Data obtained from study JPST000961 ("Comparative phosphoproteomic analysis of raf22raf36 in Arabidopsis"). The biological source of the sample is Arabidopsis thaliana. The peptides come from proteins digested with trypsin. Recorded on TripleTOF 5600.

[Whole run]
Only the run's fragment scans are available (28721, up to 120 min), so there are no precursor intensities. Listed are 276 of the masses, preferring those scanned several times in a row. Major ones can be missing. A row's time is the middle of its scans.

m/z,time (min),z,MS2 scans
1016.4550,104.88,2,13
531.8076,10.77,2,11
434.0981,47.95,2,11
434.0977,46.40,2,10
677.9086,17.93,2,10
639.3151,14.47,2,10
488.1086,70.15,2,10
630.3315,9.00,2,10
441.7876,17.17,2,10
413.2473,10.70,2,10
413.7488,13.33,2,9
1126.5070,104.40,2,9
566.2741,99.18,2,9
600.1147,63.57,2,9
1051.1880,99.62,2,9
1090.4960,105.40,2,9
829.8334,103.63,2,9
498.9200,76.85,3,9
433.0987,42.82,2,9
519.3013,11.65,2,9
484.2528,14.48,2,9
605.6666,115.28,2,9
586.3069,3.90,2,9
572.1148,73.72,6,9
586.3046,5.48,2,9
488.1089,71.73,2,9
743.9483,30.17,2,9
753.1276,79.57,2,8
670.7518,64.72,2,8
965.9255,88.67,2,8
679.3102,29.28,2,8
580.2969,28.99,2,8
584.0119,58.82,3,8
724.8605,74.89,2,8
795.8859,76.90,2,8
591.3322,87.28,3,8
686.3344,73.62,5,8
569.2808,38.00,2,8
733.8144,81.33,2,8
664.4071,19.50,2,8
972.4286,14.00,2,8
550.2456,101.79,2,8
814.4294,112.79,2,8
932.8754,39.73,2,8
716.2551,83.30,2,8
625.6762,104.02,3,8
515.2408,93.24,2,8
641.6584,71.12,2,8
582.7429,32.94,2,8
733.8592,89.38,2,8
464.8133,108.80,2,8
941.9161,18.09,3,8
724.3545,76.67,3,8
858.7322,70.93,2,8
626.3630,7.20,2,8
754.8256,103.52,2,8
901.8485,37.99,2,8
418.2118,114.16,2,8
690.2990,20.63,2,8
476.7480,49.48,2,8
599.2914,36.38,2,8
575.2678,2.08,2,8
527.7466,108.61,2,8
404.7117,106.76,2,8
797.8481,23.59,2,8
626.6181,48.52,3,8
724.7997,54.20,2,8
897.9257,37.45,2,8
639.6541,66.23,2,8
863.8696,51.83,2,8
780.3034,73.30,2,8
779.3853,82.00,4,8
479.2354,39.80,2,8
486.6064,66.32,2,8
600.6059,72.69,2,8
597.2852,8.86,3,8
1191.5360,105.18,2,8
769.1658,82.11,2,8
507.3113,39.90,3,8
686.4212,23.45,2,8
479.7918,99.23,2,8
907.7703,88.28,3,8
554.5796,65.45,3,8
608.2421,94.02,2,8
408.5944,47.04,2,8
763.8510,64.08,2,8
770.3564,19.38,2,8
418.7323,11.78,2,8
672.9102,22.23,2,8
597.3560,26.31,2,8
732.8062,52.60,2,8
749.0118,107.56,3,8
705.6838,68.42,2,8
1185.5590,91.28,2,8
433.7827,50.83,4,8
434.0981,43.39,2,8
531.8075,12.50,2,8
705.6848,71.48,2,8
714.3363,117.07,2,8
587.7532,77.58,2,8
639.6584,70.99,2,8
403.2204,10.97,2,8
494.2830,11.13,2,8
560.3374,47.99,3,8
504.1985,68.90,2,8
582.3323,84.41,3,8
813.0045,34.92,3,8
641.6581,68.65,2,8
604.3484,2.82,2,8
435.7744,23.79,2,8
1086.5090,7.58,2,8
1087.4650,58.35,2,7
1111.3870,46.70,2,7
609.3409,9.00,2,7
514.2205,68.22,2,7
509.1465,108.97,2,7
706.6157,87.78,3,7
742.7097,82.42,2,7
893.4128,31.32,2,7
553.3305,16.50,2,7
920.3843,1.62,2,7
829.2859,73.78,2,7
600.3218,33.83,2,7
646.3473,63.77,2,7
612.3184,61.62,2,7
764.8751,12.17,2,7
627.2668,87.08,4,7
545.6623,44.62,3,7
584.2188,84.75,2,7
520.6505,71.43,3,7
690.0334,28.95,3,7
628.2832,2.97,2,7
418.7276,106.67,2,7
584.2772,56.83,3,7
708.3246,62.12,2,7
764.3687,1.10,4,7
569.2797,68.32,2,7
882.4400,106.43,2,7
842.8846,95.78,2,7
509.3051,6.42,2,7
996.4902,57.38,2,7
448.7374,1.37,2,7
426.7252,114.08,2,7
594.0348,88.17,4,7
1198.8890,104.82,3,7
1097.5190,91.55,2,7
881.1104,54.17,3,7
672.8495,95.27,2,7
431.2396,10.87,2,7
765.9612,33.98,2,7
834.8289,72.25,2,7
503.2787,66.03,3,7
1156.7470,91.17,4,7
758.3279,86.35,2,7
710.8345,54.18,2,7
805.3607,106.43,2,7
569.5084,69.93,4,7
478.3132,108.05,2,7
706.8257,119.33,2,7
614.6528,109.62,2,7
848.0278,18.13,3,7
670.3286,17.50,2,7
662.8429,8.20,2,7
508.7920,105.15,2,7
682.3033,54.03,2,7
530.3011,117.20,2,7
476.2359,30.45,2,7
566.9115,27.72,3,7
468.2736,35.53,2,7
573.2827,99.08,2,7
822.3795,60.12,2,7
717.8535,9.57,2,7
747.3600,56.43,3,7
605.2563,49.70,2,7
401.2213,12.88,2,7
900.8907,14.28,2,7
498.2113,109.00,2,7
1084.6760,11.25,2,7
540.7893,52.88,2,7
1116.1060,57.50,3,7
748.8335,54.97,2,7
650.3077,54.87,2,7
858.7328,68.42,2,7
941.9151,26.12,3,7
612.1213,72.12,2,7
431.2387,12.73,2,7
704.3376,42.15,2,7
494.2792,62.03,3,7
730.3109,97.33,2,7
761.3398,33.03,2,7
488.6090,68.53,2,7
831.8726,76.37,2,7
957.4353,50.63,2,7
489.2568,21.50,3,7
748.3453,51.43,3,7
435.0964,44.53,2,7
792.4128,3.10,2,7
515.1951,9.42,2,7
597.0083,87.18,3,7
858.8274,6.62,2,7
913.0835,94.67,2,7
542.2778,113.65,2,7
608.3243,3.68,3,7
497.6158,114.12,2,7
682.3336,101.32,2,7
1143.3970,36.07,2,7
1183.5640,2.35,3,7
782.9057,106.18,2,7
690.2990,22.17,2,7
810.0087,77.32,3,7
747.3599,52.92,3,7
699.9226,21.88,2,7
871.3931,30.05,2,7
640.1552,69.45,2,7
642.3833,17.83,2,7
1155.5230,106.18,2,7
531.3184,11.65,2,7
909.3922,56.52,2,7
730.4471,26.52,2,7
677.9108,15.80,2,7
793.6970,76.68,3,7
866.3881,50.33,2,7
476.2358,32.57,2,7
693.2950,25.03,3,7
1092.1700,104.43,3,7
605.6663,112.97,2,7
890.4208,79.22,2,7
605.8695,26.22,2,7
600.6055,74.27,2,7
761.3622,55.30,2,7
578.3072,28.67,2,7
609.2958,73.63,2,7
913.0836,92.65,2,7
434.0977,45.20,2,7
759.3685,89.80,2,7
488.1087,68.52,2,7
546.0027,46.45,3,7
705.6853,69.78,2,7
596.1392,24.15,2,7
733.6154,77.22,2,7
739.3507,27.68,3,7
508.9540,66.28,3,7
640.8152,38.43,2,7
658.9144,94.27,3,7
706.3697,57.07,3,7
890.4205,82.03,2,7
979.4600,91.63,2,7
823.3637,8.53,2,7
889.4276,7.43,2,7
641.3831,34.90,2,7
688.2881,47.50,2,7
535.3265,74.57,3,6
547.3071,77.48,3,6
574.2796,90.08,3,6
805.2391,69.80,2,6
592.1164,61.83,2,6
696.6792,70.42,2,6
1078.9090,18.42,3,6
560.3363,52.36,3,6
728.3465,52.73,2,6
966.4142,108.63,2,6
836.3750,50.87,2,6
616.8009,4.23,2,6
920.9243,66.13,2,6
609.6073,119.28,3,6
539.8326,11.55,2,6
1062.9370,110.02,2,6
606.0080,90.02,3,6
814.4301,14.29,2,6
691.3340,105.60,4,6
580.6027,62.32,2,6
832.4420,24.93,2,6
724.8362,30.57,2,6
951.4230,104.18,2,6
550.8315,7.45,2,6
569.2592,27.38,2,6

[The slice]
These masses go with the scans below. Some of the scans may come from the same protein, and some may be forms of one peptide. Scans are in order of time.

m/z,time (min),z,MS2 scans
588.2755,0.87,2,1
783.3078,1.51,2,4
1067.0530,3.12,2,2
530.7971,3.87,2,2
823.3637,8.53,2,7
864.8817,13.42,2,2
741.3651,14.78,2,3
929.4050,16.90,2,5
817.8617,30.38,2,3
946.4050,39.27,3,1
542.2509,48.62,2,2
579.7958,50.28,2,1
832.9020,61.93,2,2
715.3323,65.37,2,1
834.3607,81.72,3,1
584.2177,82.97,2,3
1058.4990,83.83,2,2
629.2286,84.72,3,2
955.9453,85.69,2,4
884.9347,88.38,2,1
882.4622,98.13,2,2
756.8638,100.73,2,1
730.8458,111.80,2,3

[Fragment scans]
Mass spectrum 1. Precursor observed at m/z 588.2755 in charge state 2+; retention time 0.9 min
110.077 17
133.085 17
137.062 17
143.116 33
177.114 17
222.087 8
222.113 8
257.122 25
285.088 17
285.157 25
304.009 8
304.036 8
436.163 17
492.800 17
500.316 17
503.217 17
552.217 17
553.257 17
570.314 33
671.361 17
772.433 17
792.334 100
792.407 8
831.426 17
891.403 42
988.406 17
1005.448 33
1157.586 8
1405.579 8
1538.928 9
Hits: {"GLNVWDSFTH": 0.99}
Source protein: Myrosinase 1 (TGG1, P37702)
Fragment ions:
a2	143.116
y2	257.122
b3	285.157
y6	792.334
y7	891.403
y8	1005.448

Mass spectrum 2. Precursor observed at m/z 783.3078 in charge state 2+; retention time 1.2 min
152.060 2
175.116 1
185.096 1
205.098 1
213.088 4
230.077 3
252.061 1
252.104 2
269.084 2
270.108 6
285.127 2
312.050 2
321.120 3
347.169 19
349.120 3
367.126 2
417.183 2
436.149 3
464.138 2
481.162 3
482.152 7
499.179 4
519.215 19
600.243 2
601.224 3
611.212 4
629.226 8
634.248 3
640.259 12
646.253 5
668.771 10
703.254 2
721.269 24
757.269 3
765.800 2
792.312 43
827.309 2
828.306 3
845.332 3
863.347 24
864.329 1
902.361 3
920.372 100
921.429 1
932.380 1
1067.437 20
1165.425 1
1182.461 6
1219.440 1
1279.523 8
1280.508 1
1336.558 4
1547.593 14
Hits: {"DNGPDFGAASDGDGDR": 0.99}
Source protein: Phosphoglucomutase, chloroplastic (PGMP, Q9SCY0)
Fragment ions:
y1	175.116
internal FG	205.098
internal PD	213.088
b2	230.077
b3-H2O	269.084
internal GPD	270.108
y3	347.169
b4-NH3	367.126
b5-H2O	481.162
b5-NH3	482.152
b5	499.179
y5	519.215
b6-NH3	629.226
y6	634.248
y13 2+	640.259
b6	646.253
y14 2+	668.771
y7-H2O	703.254
y7	721.269
b8-NH3	757.269
y8	792.312
b9-NH3	828.306
b9	845.332
y9	863.347
y10-H2O	902.361
y10	920.372
b10	932.380
y11	1067.437
y12-NH3	1165.425
y12	1182.461
b13	1219.440
y13	1279.523
y14	1336.558

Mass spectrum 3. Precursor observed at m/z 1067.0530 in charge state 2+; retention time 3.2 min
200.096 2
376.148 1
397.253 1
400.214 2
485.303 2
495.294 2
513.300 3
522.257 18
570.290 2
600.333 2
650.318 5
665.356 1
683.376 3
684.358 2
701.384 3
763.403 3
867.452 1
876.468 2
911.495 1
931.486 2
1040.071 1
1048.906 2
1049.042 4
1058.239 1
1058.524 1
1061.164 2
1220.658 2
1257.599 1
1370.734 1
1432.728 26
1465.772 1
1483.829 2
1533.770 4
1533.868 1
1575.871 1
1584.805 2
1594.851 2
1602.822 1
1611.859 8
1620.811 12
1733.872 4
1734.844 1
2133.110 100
Hits: {"SIAQISTPDGSSLLLQPYDK": 0.99}
Source protein: Ribosome-recycling factor, chloroplastic (RRF, Q9M1X0)
Fragment ions:
internal PYD	376.148
b4	400.214
b5-H2O	495.294
b5	513.300
y4	522.257
b6	600.333
y5	650.318
b7-H2O	683.376
b7-NH3	684.358
b7	701.384
y6	763.403
y16 2+	867.452
y7	876.468
y17 2+	931.486
precursor-NH3 2+	1058.524
y11	1220.658
b14	1370.734
y13	1432.728
b15-H2O	1465.772
b15	1483.829
y14	1533.770
b16-NH3	1594.851
y15-H2O	1602.822
b16	1611.859
y15	1620.811
y16	1733.872
precursor	2133.110

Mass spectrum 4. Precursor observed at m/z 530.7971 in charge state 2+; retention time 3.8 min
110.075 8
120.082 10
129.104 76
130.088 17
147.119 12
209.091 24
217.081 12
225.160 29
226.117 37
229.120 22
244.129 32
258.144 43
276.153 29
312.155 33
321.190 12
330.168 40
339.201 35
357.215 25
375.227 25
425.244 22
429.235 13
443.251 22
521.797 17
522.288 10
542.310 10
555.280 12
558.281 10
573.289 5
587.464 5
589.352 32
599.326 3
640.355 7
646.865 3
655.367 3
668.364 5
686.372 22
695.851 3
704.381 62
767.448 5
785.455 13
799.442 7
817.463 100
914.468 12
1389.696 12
Hits: {"DKLDTLVEK": 0.99}
Source protein: Methylenetetrahydrofolate reductase (NADH) 1 (MTHFR1, Q9SE60)
Fragment ions:
y1-NH3	130.088
internal DT	217.081
b2-H2O	226.117
b2	244.129
y2-H2O	258.144
y2	276.153
internal LDT-H2O	312.155
internal LDT	330.168
b3-H2O	339.201
b3	357.215
y3	375.227
internal DTLV	429.235
internal LDTL	443.251
precursor-H2O 2+	521.797
precursor-NH3 2+	522.288
b5-H2O	555.280
b5	573.289
y5	589.352
b6-H2O	668.364
b6	686.372
y6	704.381
b7	785.455
y7-H2O	799.442
y7	817.463
b8	914.468

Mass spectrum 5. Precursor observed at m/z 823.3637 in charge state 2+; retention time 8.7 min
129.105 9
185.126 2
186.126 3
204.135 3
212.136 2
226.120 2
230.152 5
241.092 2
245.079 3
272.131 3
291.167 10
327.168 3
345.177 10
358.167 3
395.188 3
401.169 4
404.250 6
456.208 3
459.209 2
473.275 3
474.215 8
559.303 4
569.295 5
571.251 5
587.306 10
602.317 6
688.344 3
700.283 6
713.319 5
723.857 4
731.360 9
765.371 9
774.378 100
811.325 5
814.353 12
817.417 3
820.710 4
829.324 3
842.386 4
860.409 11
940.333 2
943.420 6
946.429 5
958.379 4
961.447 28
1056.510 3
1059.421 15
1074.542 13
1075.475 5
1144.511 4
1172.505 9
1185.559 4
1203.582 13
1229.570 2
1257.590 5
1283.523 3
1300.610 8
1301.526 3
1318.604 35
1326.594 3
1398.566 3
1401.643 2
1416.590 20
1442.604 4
Hits: {"TKDELTEEES[Phospho]LSGK": 0.99}
Source protein: Probable aquaporin PIP2-6 (PIP2-6, Q9ZV07)
Fragment ions:
y2	204.135
b2-H2O	212.136
b2	230.152
internal DE	245.079
y3	291.167
b3-H2O	327.168
b3	345.177
y4	404.250
b4-H2O	456.208
internal DELT	459.209
y5-H3PO4	473.275
b4	474.215
b5-H2O	569.295
y5	571.251
b5	587.306
y6-H3PO4	602.317
b6	688.344
y6	700.283
y13-H3PO4 2+	723.857
y7-H3PO4	731.360
precursor-H3PO4 2+	774.378
y7-H2O	811.325
precursor-H2O 2+	814.353
y7	829.324
y8-H3PO4	860.409
b8	946.429
y8	958.379
y9-H3PO4	961.447
y9	1059.421
y10-H3PO4	1074.542
b9	1075.475
b10-H3PO4	1144.511
y10	1172.505
y11-H3PO4	1203.582
b11-H3PO4	1257.590
y11-H2O	1283.523
y11	1301.526
y12-H3PO4	1318.604
y12-H2O	1398.566
b13-H3PO4	1401.643
y12	1416.590
b12	1442.604

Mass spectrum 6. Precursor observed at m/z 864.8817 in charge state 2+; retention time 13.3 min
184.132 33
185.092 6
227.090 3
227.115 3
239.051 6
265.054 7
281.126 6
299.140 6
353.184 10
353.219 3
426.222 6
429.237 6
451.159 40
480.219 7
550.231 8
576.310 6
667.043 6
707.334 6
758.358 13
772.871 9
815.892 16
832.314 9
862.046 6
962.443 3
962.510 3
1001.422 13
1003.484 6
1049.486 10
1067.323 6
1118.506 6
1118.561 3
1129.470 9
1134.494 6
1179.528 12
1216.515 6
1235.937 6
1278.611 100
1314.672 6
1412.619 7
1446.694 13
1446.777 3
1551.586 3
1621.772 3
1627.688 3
Hits: {"AASSPVSGAADHQVPAS[Phospho]P": 0.90}
Source protein: 65-kDa microtubule-associated protein 1 (MAP65-1, Q9FLP0)
Fragment ions:
y2-H3PO4	185.092
y2-H2O	265.054
b4-H2O	299.140
y4-H3PO4	353.184
y4	451.159
internal DHQV	480.219
y5	550.231
b17-H3PO4 2+	758.358
precursor-H3PO4 2+	815.892
y9	1001.422
y12-H3PO4	1118.506
y11	1129.470
b13	1179.528
y12	1216.515
b14	1278.611
y14	1412.619
b16	1446.694

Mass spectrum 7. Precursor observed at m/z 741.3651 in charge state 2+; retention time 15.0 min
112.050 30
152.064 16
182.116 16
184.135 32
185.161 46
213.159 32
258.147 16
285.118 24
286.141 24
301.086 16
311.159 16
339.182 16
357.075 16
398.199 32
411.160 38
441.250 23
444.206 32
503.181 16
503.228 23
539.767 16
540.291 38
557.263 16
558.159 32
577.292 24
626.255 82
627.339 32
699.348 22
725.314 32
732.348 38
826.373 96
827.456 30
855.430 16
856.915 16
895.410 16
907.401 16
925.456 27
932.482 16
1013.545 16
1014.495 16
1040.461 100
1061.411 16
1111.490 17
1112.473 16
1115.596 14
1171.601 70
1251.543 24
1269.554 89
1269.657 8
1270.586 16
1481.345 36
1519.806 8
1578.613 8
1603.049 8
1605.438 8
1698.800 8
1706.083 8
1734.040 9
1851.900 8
Hits: {"IVGTADVTVSQS[Phospho]PK": 0.95}
Source protein: Cyclin-T1-4 (CYCT1-4, Q8GYM6)
Fragment ions:
a2	185.161
b2	213.159
y3	411.160
y4-H3PO4	441.250
y5	626.255
y6-H3PO4	627.339
y6	725.314
precursor-H2O 2+	732.348
y7	826.373
y8-H3PO4	827.456
y8	925.456
y10-H3PO4	1013.545
y9	1040.461
y10	1111.490
y12-H3PO4	1171.601
y12-H2O	1251.543
y12	1269.554

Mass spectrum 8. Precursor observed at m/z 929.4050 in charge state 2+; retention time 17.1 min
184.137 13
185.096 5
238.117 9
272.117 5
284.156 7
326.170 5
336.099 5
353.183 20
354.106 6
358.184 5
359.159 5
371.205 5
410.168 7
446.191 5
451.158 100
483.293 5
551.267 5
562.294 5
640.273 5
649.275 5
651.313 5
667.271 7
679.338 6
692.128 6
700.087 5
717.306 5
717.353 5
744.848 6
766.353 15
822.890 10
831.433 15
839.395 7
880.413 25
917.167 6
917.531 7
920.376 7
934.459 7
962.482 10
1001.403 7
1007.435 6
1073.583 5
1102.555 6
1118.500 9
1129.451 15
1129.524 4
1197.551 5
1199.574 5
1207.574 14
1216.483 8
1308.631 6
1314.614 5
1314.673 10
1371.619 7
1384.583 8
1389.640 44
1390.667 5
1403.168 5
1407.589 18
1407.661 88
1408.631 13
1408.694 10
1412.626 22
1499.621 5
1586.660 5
Relative to scan 6, the neutral mass is about 129.05 Da heavier. The peaks in common include scan 6's y4, y9, y11 and y14. Shifted by that mass: that scan's b14 to 1407.661 (b15 here).
Hits: {"EAASSPVSGAADHQVPAS[Phospho]P": 0.99}
Source protein: 65-kDa microtubule-associated protein 1 (MAP65-1, Q9FLP0)
Fragment ions:
y2-H3PO4	185.096
y3-H2O	336.099
y4-H3PO4	353.183
y3	354.106
b4	359.159
b5	446.191
y4	451.158
y13-H2O 2+	649.275
y16-H3PO4 2+	744.848
b18-H3PO4 2+	822.890
b10-H2O	839.395
precursor-H3PO4 2+	880.413
y9	1001.403
y11	1129.451
y12	1216.483
b15-H2O	1389.640
b15	1407.661
y14	1412.626
y16	1586.660

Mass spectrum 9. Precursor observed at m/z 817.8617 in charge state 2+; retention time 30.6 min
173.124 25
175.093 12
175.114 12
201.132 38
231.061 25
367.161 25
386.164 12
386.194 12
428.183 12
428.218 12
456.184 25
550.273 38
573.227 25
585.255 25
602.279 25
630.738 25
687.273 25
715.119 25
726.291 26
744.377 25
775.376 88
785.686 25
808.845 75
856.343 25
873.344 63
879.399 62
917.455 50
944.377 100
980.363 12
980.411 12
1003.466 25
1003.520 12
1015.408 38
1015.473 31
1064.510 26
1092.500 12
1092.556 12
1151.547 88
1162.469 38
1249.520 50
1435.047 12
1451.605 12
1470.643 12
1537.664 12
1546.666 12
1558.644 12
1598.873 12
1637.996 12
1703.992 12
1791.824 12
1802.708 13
Hits: {"SLNASFAATSANS[Phospho]ASR": 0.35, "SLNASFAATSANSAS[Phospho]R": 0.35, "SLNASFAATS[Phospho]ANSASR": 0.20}
The fragments leave the site open.
Source protein: SEC1 family transport protein SLY1 (SLY1, Q9SL48)
Fragment ions, assuming the first:
a2	173.124
b4	386.194
y11-NH3 2+	573.227
b6-H2O	602.279
b8-H2O	744.377
y8-H3PO4	775.376
precursor-H2O 2+	808.845
y8	873.344
y10-H3PO4	917.455
y9	944.377
b11-H2O	1003.466
y10	1015.408
y11-H3PO4	1064.510
y12-H3PO4	1151.547
y11	1162.469
y12	1249.520

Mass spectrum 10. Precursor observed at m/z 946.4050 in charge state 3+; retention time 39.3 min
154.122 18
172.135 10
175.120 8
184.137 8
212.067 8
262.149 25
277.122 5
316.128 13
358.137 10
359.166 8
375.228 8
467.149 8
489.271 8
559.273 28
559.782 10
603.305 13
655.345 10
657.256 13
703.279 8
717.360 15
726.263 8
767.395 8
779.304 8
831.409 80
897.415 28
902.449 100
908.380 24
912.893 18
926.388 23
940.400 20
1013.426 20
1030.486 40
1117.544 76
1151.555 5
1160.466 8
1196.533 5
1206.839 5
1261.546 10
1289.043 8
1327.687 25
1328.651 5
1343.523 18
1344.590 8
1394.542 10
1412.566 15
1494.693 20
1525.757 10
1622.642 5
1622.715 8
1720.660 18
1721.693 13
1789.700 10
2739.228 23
Hits: {"NNSSSTTSFSSNES[Phospho]PISQANNNNLSR": 0.90, "NNSSSTTSFSS[Phospho]NESPISQANNNNLSR": 0.05}
The fragments leave the site open.
Source protein: Scarecrow-like protein 5 (SCL5, Q8H125)
Fragment ions, assuming the first:
y1	175.120
b2-NH3	212.067
y2	262.149
b3	316.128
y3	375.228
y4	489.271
y10 2+	559.273
y12-H2O 2+	655.345
y6	717.360
b8	779.304
y7	831.409
y8	902.449
b9-H2O	908.380
y16 2+	912.893
b9	926.388
precursor-H2O 3+	940.400
b10	1013.426
y9	1030.486
y10	1117.544
y23 2+	1261.546
y12	1327.687
b13	1343.523
b14-H3PO4	1412.566
y13	1494.693
y14-H3PO4	1525.757
b16-H3PO4	1622.715
b16	1720.660
b17-H2O	1789.700

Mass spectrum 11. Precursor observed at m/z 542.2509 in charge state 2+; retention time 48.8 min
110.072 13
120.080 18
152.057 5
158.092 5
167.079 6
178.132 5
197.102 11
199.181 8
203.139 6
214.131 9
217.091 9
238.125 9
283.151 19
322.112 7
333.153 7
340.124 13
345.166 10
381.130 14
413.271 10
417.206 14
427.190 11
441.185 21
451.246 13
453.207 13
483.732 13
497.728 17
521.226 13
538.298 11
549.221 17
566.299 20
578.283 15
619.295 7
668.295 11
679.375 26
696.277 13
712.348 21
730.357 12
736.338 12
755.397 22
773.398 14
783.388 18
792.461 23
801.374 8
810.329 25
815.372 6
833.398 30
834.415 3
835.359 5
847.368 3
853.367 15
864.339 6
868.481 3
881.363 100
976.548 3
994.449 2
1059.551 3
Hits: {"GRS[Phospho]PAFNALA": 0.99}
Source protein: Villin-4 (VLN4, O65570) (or a close relative)
Fragment ions:
immonium F	120.080
b2-NH3	197.102
y2	203.139
b2	214.131
b3-H3PO4	283.151
internal AFN	333.153
b3	381.130
b8 2+	441.185
b5-H3PO4	451.246
b9 2+	497.728
a5	521.226
b5	549.221
a6	668.295
b6	696.277
b7-H3PO4	712.348
b8-H3PO4	783.388
b7	810.329
a8	853.367
b8-NH3	864.339
b8	881.363
b9	994.449

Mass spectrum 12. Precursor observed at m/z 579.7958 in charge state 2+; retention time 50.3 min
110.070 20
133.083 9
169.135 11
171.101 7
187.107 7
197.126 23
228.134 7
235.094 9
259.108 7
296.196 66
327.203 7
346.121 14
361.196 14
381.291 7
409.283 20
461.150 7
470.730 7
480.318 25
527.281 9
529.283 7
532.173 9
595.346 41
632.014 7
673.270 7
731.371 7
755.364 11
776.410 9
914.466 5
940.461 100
Hits: {"PVVIADC[Carbamidomethyl]GQIS": 0.99}
Source protein: Peptidyl-prolyl cis-trans isomerase CYP19-1 (CYP19-1, Q38900)
Fragment ions:
a2	169.135
b2	197.126
b3	296.196
internal C[Carbamidomethyl]GQ	346.121
b4	409.283
b5	480.318
b6	595.346
b7	755.364
b9	940.461

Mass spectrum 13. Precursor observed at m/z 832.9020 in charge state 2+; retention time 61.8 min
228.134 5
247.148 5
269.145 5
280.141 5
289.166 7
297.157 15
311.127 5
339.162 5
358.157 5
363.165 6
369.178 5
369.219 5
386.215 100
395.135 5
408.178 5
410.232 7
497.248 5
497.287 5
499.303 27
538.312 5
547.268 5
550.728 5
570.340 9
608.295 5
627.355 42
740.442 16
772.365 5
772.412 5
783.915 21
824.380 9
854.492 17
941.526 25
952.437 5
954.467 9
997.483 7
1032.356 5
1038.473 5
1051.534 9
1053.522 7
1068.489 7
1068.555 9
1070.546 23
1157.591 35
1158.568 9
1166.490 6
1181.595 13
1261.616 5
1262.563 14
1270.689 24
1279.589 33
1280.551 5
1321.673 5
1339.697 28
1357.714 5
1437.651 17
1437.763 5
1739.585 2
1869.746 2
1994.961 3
Hits: {"VQS[Phospho]LSESNLGAIPNR": 0.99}
Source protein: Jasmonate-induced oxygenase 3 (JOX3, Q9LY48)
Fragment ions:
b2	228.134
y2	289.166
b3-H3PO4	297.157
y3	386.215
b3	395.135
b4-H3PO4	410.232
y4	499.303
y5	570.340
y6	627.355
y7	740.442
precursor-H3PO4 2+	783.915
precursor-NH3 2+	824.380
y8	854.492
y9	941.526
b10-H3PO4	997.483
y10-NH3	1053.522
y10	1070.546
y11	1157.591
b11	1166.490
b12-H3PO4	1181.595
b12-NH3	1262.563
y12	1270.689
b12	1279.589
y13-H3PO4	1339.697
y13	1437.651

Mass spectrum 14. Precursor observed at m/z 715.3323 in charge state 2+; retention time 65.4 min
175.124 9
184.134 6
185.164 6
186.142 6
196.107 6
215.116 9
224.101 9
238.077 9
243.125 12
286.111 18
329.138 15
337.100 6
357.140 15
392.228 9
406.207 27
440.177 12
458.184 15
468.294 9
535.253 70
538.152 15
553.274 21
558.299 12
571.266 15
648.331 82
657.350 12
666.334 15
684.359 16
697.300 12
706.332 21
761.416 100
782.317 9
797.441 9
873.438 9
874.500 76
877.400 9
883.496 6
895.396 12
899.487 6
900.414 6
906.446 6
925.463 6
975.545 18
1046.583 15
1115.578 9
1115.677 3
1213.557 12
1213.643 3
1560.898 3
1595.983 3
Hits: {"S[Phospho]ESATLLIESSGR": 0.50, "SES[Phospho]ATLLIESSGR": 0.50}
The fragments leave the site open.
Source protein: Mediator of RNA polymerase II transcription subunit 17 (MED17, F4K460)
Fragment ions, assuming the first:
y2-NH3	215.116
b4-H3PO4	357.140
y4	406.207
b5-H3PO4	458.184
y5	535.253
b5-H2O	538.152
b6-H3PO4	571.266
y6	648.331
b7-H3PO4	684.359
precursor-H2O 2+	706.332
y7	761.416
b8-H3PO4	797.441
y8	874.500
b8-H2O	877.400
y9	975.545
y10	1046.583

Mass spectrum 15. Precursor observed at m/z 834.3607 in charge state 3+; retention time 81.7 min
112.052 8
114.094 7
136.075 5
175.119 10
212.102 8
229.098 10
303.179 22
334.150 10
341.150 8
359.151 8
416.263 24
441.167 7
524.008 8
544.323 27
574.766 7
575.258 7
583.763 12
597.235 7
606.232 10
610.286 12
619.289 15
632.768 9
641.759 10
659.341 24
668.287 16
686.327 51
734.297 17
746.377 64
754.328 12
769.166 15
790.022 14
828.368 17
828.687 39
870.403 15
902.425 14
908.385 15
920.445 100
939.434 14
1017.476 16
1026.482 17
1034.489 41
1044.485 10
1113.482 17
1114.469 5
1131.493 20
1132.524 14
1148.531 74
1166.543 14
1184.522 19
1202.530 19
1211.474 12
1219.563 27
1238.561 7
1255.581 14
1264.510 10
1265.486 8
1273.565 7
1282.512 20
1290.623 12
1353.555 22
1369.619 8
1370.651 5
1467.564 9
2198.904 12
Hits: {"AGTENGRPSS[Phospho]SSAANNSSSDQIQR": 0.65, "AGTENGRPSSS[Phospho]SAANNSSSDQIQR": 0.15, "AGTENGRPSSSS[Phospho]AANNSSSDQIQR": 0.10, "AGTENGRPS[Phospho]SSSAANNSSSDQIQR": 0.05}
The fragments leave the site open.
Source protein: Topless-related protein 2 (TPR2, Q9LRZ0)
Fragment ions, assuming the first:
y1	175.119
b3-H2O	212.102
y2	303.179
b4-H2O	341.150
b4	359.151
y3	416.263
y4	544.323
y10 2+	574.766
b12-H2O 2+	597.235
b12 2+	606.232
y11 2+	610.286
b13 2+	641.759
y5	659.341
b7	686.327
b15 2+	734.297
y6	746.377
precursor-H2O 3+	828.368
precursor-NH3 3+	828.687
b9	870.403
y8-H2O	902.425
y17 2+	908.385
y8	920.445
b10-H3PO4	939.434
y9-NH3	1017.476
y9	1034.489
b12-H3PO4	1113.482
y10-NH3	1131.493
y10	1148.531
y23-H3PO4 2+	1166.543
b13-H3PO4	1184.522
y11-NH3	1202.530
b12	1211.474
y11	1219.563
b14-H3PO4	1255.581
b13-H2O	1264.510
b13-NH3	1265.486
y12-NH3	1273.565
b13	1282.512
y12	1290.623
b14	1353.555
b15-H3PO4	1369.619
b15	1467.564
b22	2198.904

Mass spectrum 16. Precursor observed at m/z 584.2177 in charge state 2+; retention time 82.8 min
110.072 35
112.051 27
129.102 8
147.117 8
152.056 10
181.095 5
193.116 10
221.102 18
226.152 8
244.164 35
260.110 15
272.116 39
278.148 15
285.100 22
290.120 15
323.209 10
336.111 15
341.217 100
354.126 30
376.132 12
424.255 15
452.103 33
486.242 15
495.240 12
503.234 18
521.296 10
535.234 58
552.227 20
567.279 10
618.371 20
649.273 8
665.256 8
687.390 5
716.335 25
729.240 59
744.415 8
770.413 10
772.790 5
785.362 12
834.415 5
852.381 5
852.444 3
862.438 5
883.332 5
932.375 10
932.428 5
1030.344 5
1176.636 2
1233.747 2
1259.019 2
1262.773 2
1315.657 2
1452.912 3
Hits: {"HM[Oxidation]S[Phospho]PPT[Phospho]PPK": 0.99}
Source protein: Putative extensin (At2g46630, Q9ZNU3)
Fragment ions:
immonium H	110.072
y1-H2O	129.102
b2-CH4SO	221.102
y2-H2O	226.152
y2	244.164
b2	285.100
y3-H2O	323.209
y3	341.217
y4-H3PO4	424.255
b3	452.103
precursor-H3PO4 2+	535.234
y6	716.335
b6-H3PO4	729.240
y7-H3PO4	785.362
y7	883.332

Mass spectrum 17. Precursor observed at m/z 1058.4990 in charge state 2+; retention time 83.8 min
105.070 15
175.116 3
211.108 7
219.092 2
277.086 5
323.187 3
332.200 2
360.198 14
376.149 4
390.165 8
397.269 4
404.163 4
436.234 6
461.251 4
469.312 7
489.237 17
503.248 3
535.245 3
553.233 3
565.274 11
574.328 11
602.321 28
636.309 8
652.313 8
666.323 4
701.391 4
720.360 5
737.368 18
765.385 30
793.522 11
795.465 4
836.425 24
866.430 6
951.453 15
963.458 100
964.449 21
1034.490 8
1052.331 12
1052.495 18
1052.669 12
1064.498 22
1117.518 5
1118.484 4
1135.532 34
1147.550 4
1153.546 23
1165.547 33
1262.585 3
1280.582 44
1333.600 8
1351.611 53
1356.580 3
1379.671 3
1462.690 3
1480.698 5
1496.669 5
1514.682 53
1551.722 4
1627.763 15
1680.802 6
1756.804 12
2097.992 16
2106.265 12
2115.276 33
Hits: {"IVM[Oxidation]ELYADTTPETAENFR": 0.99}
Source protein: Peptidyl-prolyl cis-trans isomerase CYP19-1 (CYP19-1, Q38900)
Fragment ions:
y1	175.116
internal M[Oxidation]E	277.086
a3	332.200
b3	360.198
y3	436.234
b4	489.237
internal M[Oxidation]ELY	553.233
y4	565.274
a5	574.328
b5	602.321
y5	636.309
b6-CH4SO	701.391
y6	737.368
b6	765.385
b7	836.425
b8	951.453
y8	963.458
b9-H2O	1034.490
b9	1052.495
y9	1064.498
b10-H2O	1135.532
y10-H2O	1147.550
b10	1153.546
y10	1165.547
y11-H2O	1262.585
y11	1280.582
y12-H2O	1333.600
y12	1351.611
b13-H2O	1462.690
b13	1480.698
y13-H2O	1496.669
y13	1514.682
b14	1551.722
y14	1627.763
y15	1756.804

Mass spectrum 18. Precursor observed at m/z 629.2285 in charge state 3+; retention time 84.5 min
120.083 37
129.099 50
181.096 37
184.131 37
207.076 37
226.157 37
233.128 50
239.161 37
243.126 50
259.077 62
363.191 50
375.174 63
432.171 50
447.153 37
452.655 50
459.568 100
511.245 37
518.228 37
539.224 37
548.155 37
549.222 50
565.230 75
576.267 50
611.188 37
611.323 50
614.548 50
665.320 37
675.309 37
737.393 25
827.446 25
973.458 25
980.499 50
Hits: unknown

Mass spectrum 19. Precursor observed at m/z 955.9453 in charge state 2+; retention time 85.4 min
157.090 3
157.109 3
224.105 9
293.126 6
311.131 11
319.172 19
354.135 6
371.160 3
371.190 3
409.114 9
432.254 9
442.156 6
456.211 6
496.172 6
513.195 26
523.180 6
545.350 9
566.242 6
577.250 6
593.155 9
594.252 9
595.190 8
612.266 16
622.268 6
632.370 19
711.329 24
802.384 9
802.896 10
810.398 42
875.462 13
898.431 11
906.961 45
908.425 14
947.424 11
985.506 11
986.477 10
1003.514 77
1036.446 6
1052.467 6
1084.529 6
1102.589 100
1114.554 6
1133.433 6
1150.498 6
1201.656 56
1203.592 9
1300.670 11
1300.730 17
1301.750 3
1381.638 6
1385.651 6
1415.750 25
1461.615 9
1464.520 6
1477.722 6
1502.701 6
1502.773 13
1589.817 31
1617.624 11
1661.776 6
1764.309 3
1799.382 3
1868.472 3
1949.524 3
Hits: {"S[Phospho]PGSSDVVVQNESLLSGR": 0.99}
Source protein: hypothetical protein (AT9943_LOCUS15640, A0A7G2F313)
Fragment ions:
y1-H2O	157.109
b3-H3PO4	224.105
b4-H3PO4	311.131
y3	319.172
b4	409.114
y4	432.254
b6-H3PO4	513.195
y5	545.350
b6-H2O	593.155
b7-H3PO4	612.266
y6	632.370
b8-H3PO4	711.329
b9-H3PO4	810.398
y8	875.462
precursor-H3PO4 2+	906.961
precursor-NH3 2+	947.424
y9-H2O	985.506
y9-NH3	986.477
y9	1003.514
b10	1036.446
y10	1102.589
b11-NH3	1133.433
b11	1150.498
y11	1201.656
y12	1300.730
b14-H3PO4	1381.638
y13	1415.750
b14-H2O	1461.615
y14	1502.773
y15	1589.817

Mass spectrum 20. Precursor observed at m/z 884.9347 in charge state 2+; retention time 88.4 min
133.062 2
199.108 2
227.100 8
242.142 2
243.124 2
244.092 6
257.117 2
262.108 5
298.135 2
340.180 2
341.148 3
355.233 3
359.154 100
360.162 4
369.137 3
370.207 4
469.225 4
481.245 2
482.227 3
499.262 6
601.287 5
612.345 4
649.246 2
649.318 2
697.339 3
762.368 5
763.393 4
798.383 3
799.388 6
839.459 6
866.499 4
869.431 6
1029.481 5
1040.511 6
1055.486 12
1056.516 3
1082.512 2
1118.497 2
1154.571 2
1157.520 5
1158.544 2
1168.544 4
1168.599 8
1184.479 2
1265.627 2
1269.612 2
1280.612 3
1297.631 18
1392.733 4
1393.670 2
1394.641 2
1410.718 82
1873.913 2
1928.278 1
Hits: {"LQQEIQEGEIEIPEN": 0.99}
Source protein: Large ribosomal subunit protein uL11y (RPL12B, Q9LFH5)
Fragment ions:
y1	133.062
y2-H2O	244.092
y2	262.108
y3-H2O	341.148
y3	359.154
b3	370.207
b4-H2O	481.245
b4-NH3	482.227
y5	601.287
b5	612.345
y6-NH3	697.339
b7	869.431
y9	1029.481
b9	1055.486
y10	1157.520
b10	1168.599
b11-NH3	1280.612
b11	1297.631
b12-NH3	1393.670
b12	1410.718

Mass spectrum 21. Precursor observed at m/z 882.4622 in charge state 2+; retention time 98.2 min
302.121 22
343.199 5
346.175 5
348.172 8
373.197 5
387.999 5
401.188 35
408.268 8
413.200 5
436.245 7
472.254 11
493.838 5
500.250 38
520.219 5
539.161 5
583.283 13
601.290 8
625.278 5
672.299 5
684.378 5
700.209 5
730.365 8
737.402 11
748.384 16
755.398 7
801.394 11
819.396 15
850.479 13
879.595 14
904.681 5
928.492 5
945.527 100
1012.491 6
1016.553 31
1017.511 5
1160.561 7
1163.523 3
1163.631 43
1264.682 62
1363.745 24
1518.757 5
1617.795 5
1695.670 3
Hits: {"PGM[Oxidation]VVTFAPTGLTTEVK": 0.90, "P[Oxidation]GMVVTFAPTGLTTEVK": 0.10}
The fragments leave the site open.
Source protein: Elongation factor 1-alpha 1 (A1, P0DH99)
Fragment ions, assuming the first:
b3	302.121
b4	401.188
b5	500.250
b6-H2O	583.283
b6	601.290
b7-H2O	730.365
b7	748.384
b8-H2O	801.394
b8	819.396
y9-NH3	928.492
y9	945.527
y10	1016.553
b10	1017.511
y11	1163.631
y12	1264.682
y13	1363.745
b15	1518.757
b16	1617.795

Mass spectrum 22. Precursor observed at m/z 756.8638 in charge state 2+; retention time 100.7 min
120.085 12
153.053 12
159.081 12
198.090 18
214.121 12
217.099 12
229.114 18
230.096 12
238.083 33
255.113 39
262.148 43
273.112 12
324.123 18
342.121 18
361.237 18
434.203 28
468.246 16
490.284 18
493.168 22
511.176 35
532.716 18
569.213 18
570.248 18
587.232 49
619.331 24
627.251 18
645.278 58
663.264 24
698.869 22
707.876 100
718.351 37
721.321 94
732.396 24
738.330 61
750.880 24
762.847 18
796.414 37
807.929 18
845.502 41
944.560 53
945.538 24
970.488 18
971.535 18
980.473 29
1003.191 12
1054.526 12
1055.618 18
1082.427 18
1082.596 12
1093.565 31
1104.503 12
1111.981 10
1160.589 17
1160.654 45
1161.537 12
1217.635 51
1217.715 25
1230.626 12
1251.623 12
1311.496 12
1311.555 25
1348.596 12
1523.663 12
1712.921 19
Hits: {"S[Phospho]QGSEVLLEETIK": 0.99}
Source protein: hypothetical protein (AT9943_LOCUS8862, A0A7G2EFB2)
Fragment ions:
b2-H3PO4	198.090
b3-H3PO4	255.113
y3	361.237
y4	490.284
b6-H3PO4	570.248
y5	619.331
precursor-H3PO4 2+	707.876
b8-H3PO4	796.414
y7	845.502
y8	944.560
b10-H3PO4	1054.526
y9-H2O	1055.618
y10	1160.654
b12-H2O	1348.596

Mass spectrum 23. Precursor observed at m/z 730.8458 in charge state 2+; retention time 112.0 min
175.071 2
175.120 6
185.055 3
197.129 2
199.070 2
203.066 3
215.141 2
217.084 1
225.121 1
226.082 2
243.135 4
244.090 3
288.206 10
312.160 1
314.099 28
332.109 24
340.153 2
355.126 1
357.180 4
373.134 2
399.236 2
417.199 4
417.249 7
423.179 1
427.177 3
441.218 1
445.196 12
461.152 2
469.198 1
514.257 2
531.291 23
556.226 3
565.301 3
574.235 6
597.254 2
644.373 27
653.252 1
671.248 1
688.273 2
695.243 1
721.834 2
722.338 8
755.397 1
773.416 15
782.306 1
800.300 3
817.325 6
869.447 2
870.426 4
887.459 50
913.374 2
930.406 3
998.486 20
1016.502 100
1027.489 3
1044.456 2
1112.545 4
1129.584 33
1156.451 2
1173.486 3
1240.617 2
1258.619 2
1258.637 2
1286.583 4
Hits: {"DSEIENELNELR": 0.99}
Source protein: Membrane-associated protein VIPP1, chloroplastic (VIPP1, O80796)
Fragment ions:
a2	175.071
y1	175.120
b2-H2O	185.055
internal SE-H2O	199.070
b2	203.066
internal EI-CO	215.141
internal SE	217.084
internal EI	243.135
y2	288.206
b3-H2O	314.099
b3	332.109
internal ENE-H2O	355.126
internal IEN	357.180
internal ENE	373.134
y3-H2O	399.236
a4	417.199
y3	417.249
b4-H2O	427.177
b4	445.196
y4-NH3	514.257
y4	531.291
b5-H2O	556.226
y9 2+	565.301
b5	574.235
y5	644.373
b6-NH3	671.248
b6	688.273
precursor-H2O 2+	721.834
precursor-NH3 2+	722.338
y6-H2O	755.397
y6	773.416
b7-NH3	800.300
b7	817.325
y7-H2O	869.447
y7-NH3	870.426
y7	887.459
b8-NH3	913.374
b8	930.406
y8-H2O	998.486
y8	1016.502
b9	1044.456
y9-NH3	1112.545
y9	1129.584
b10-NH3	1156.451
b10	1173.486
y10-H2O	1240.617
y10	1258.619
b11	1286.583

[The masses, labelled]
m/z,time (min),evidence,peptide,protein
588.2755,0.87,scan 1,GLNVWDSFTH,TGG1
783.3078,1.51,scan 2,DNGPDFGAASDGDGDR,PGMP
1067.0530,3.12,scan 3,SIAQISTPDGSSLLLQPYDK,RRF
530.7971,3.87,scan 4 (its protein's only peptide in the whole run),DKLDTLVEK,MTHFR1 (rests on one peptide)
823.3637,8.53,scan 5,TKDELTEEES[Phospho]LSGK,PIP2-6
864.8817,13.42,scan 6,AASSPVSGAADHQVPAS[Phospho]P,MAP65-1
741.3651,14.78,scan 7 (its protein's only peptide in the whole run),IVGTADVTVSQS[Phospho]PK,CYCT1-4 (rests on one peptide)
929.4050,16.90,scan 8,EAASSPVSGAADHQVPAS[Phospho]P,MAP65-1
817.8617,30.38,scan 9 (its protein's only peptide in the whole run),SLNASFAATSANS[Phospho]ASR (site uncertain),SLY1 (rests on one peptide)
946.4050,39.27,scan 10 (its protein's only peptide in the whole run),NNSSSTTSFSSNES[Phospho]PISQANNNNLSR (site uncertain),SCL5 (rests on one peptide)
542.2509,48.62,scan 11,GRS[Phospho]PAFNALA,VLN4 (or a close relative)
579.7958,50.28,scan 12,PVVIADC[Carbamidomethyl]GQIS,CYP19-1
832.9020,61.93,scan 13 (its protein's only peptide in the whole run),VQS[Phospho]LSESNLGAIPNR,JOX3 (rests on one peptide)
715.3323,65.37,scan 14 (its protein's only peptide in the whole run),S[Phospho]ESATLLIESSGR (site uncertain),MED17 (rests on one peptide)
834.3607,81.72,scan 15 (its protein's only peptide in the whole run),AGTENGRPSS[Phospho]SSAANNSSSDQIQR (site uncertain),TPR2 (rests on one peptide)
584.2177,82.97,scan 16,HM[Oxidation]S[Phospho]PPT[Phospho]PPK,Putative extensin (Q9ZNU3)
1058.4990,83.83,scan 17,IVM[Oxidation]ELYADTTPETAENFR,CYP19-1
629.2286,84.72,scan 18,unassigned,-
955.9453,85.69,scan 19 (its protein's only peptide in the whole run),S[Phospho]PGSSDVVVQNESLLSGR,hypothetical protein (A0A7G2F313) (rests on one peptide)
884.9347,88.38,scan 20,LQQEIQEGEIEIPEN,RPL12B
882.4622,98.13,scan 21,PGM[Oxidation]VVTFAPTGLTTEVK (site uncertain),A1
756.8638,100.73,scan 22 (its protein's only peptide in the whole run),S[Phospho]QGSEVLLEETIK,hypothetical protein (A0A7G2EFB2) (rests on one peptide)
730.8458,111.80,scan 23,DSEIENELNELR,VIPP1

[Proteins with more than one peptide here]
- Scans 6 and 8: 2 peptides of 65-kDa microtubule-associated protein 1 (MAP65-1, Q9FLP0). These scans cover residues 569-587 of its 587 residues.
- Scans 12 and 17: 2 peptides of Peptidyl-prolyl cis-trans isomerase CYP19-1 (CYP19-1, Q38900). These scans cover residues 21-38 and 163-173 of its 173 residues.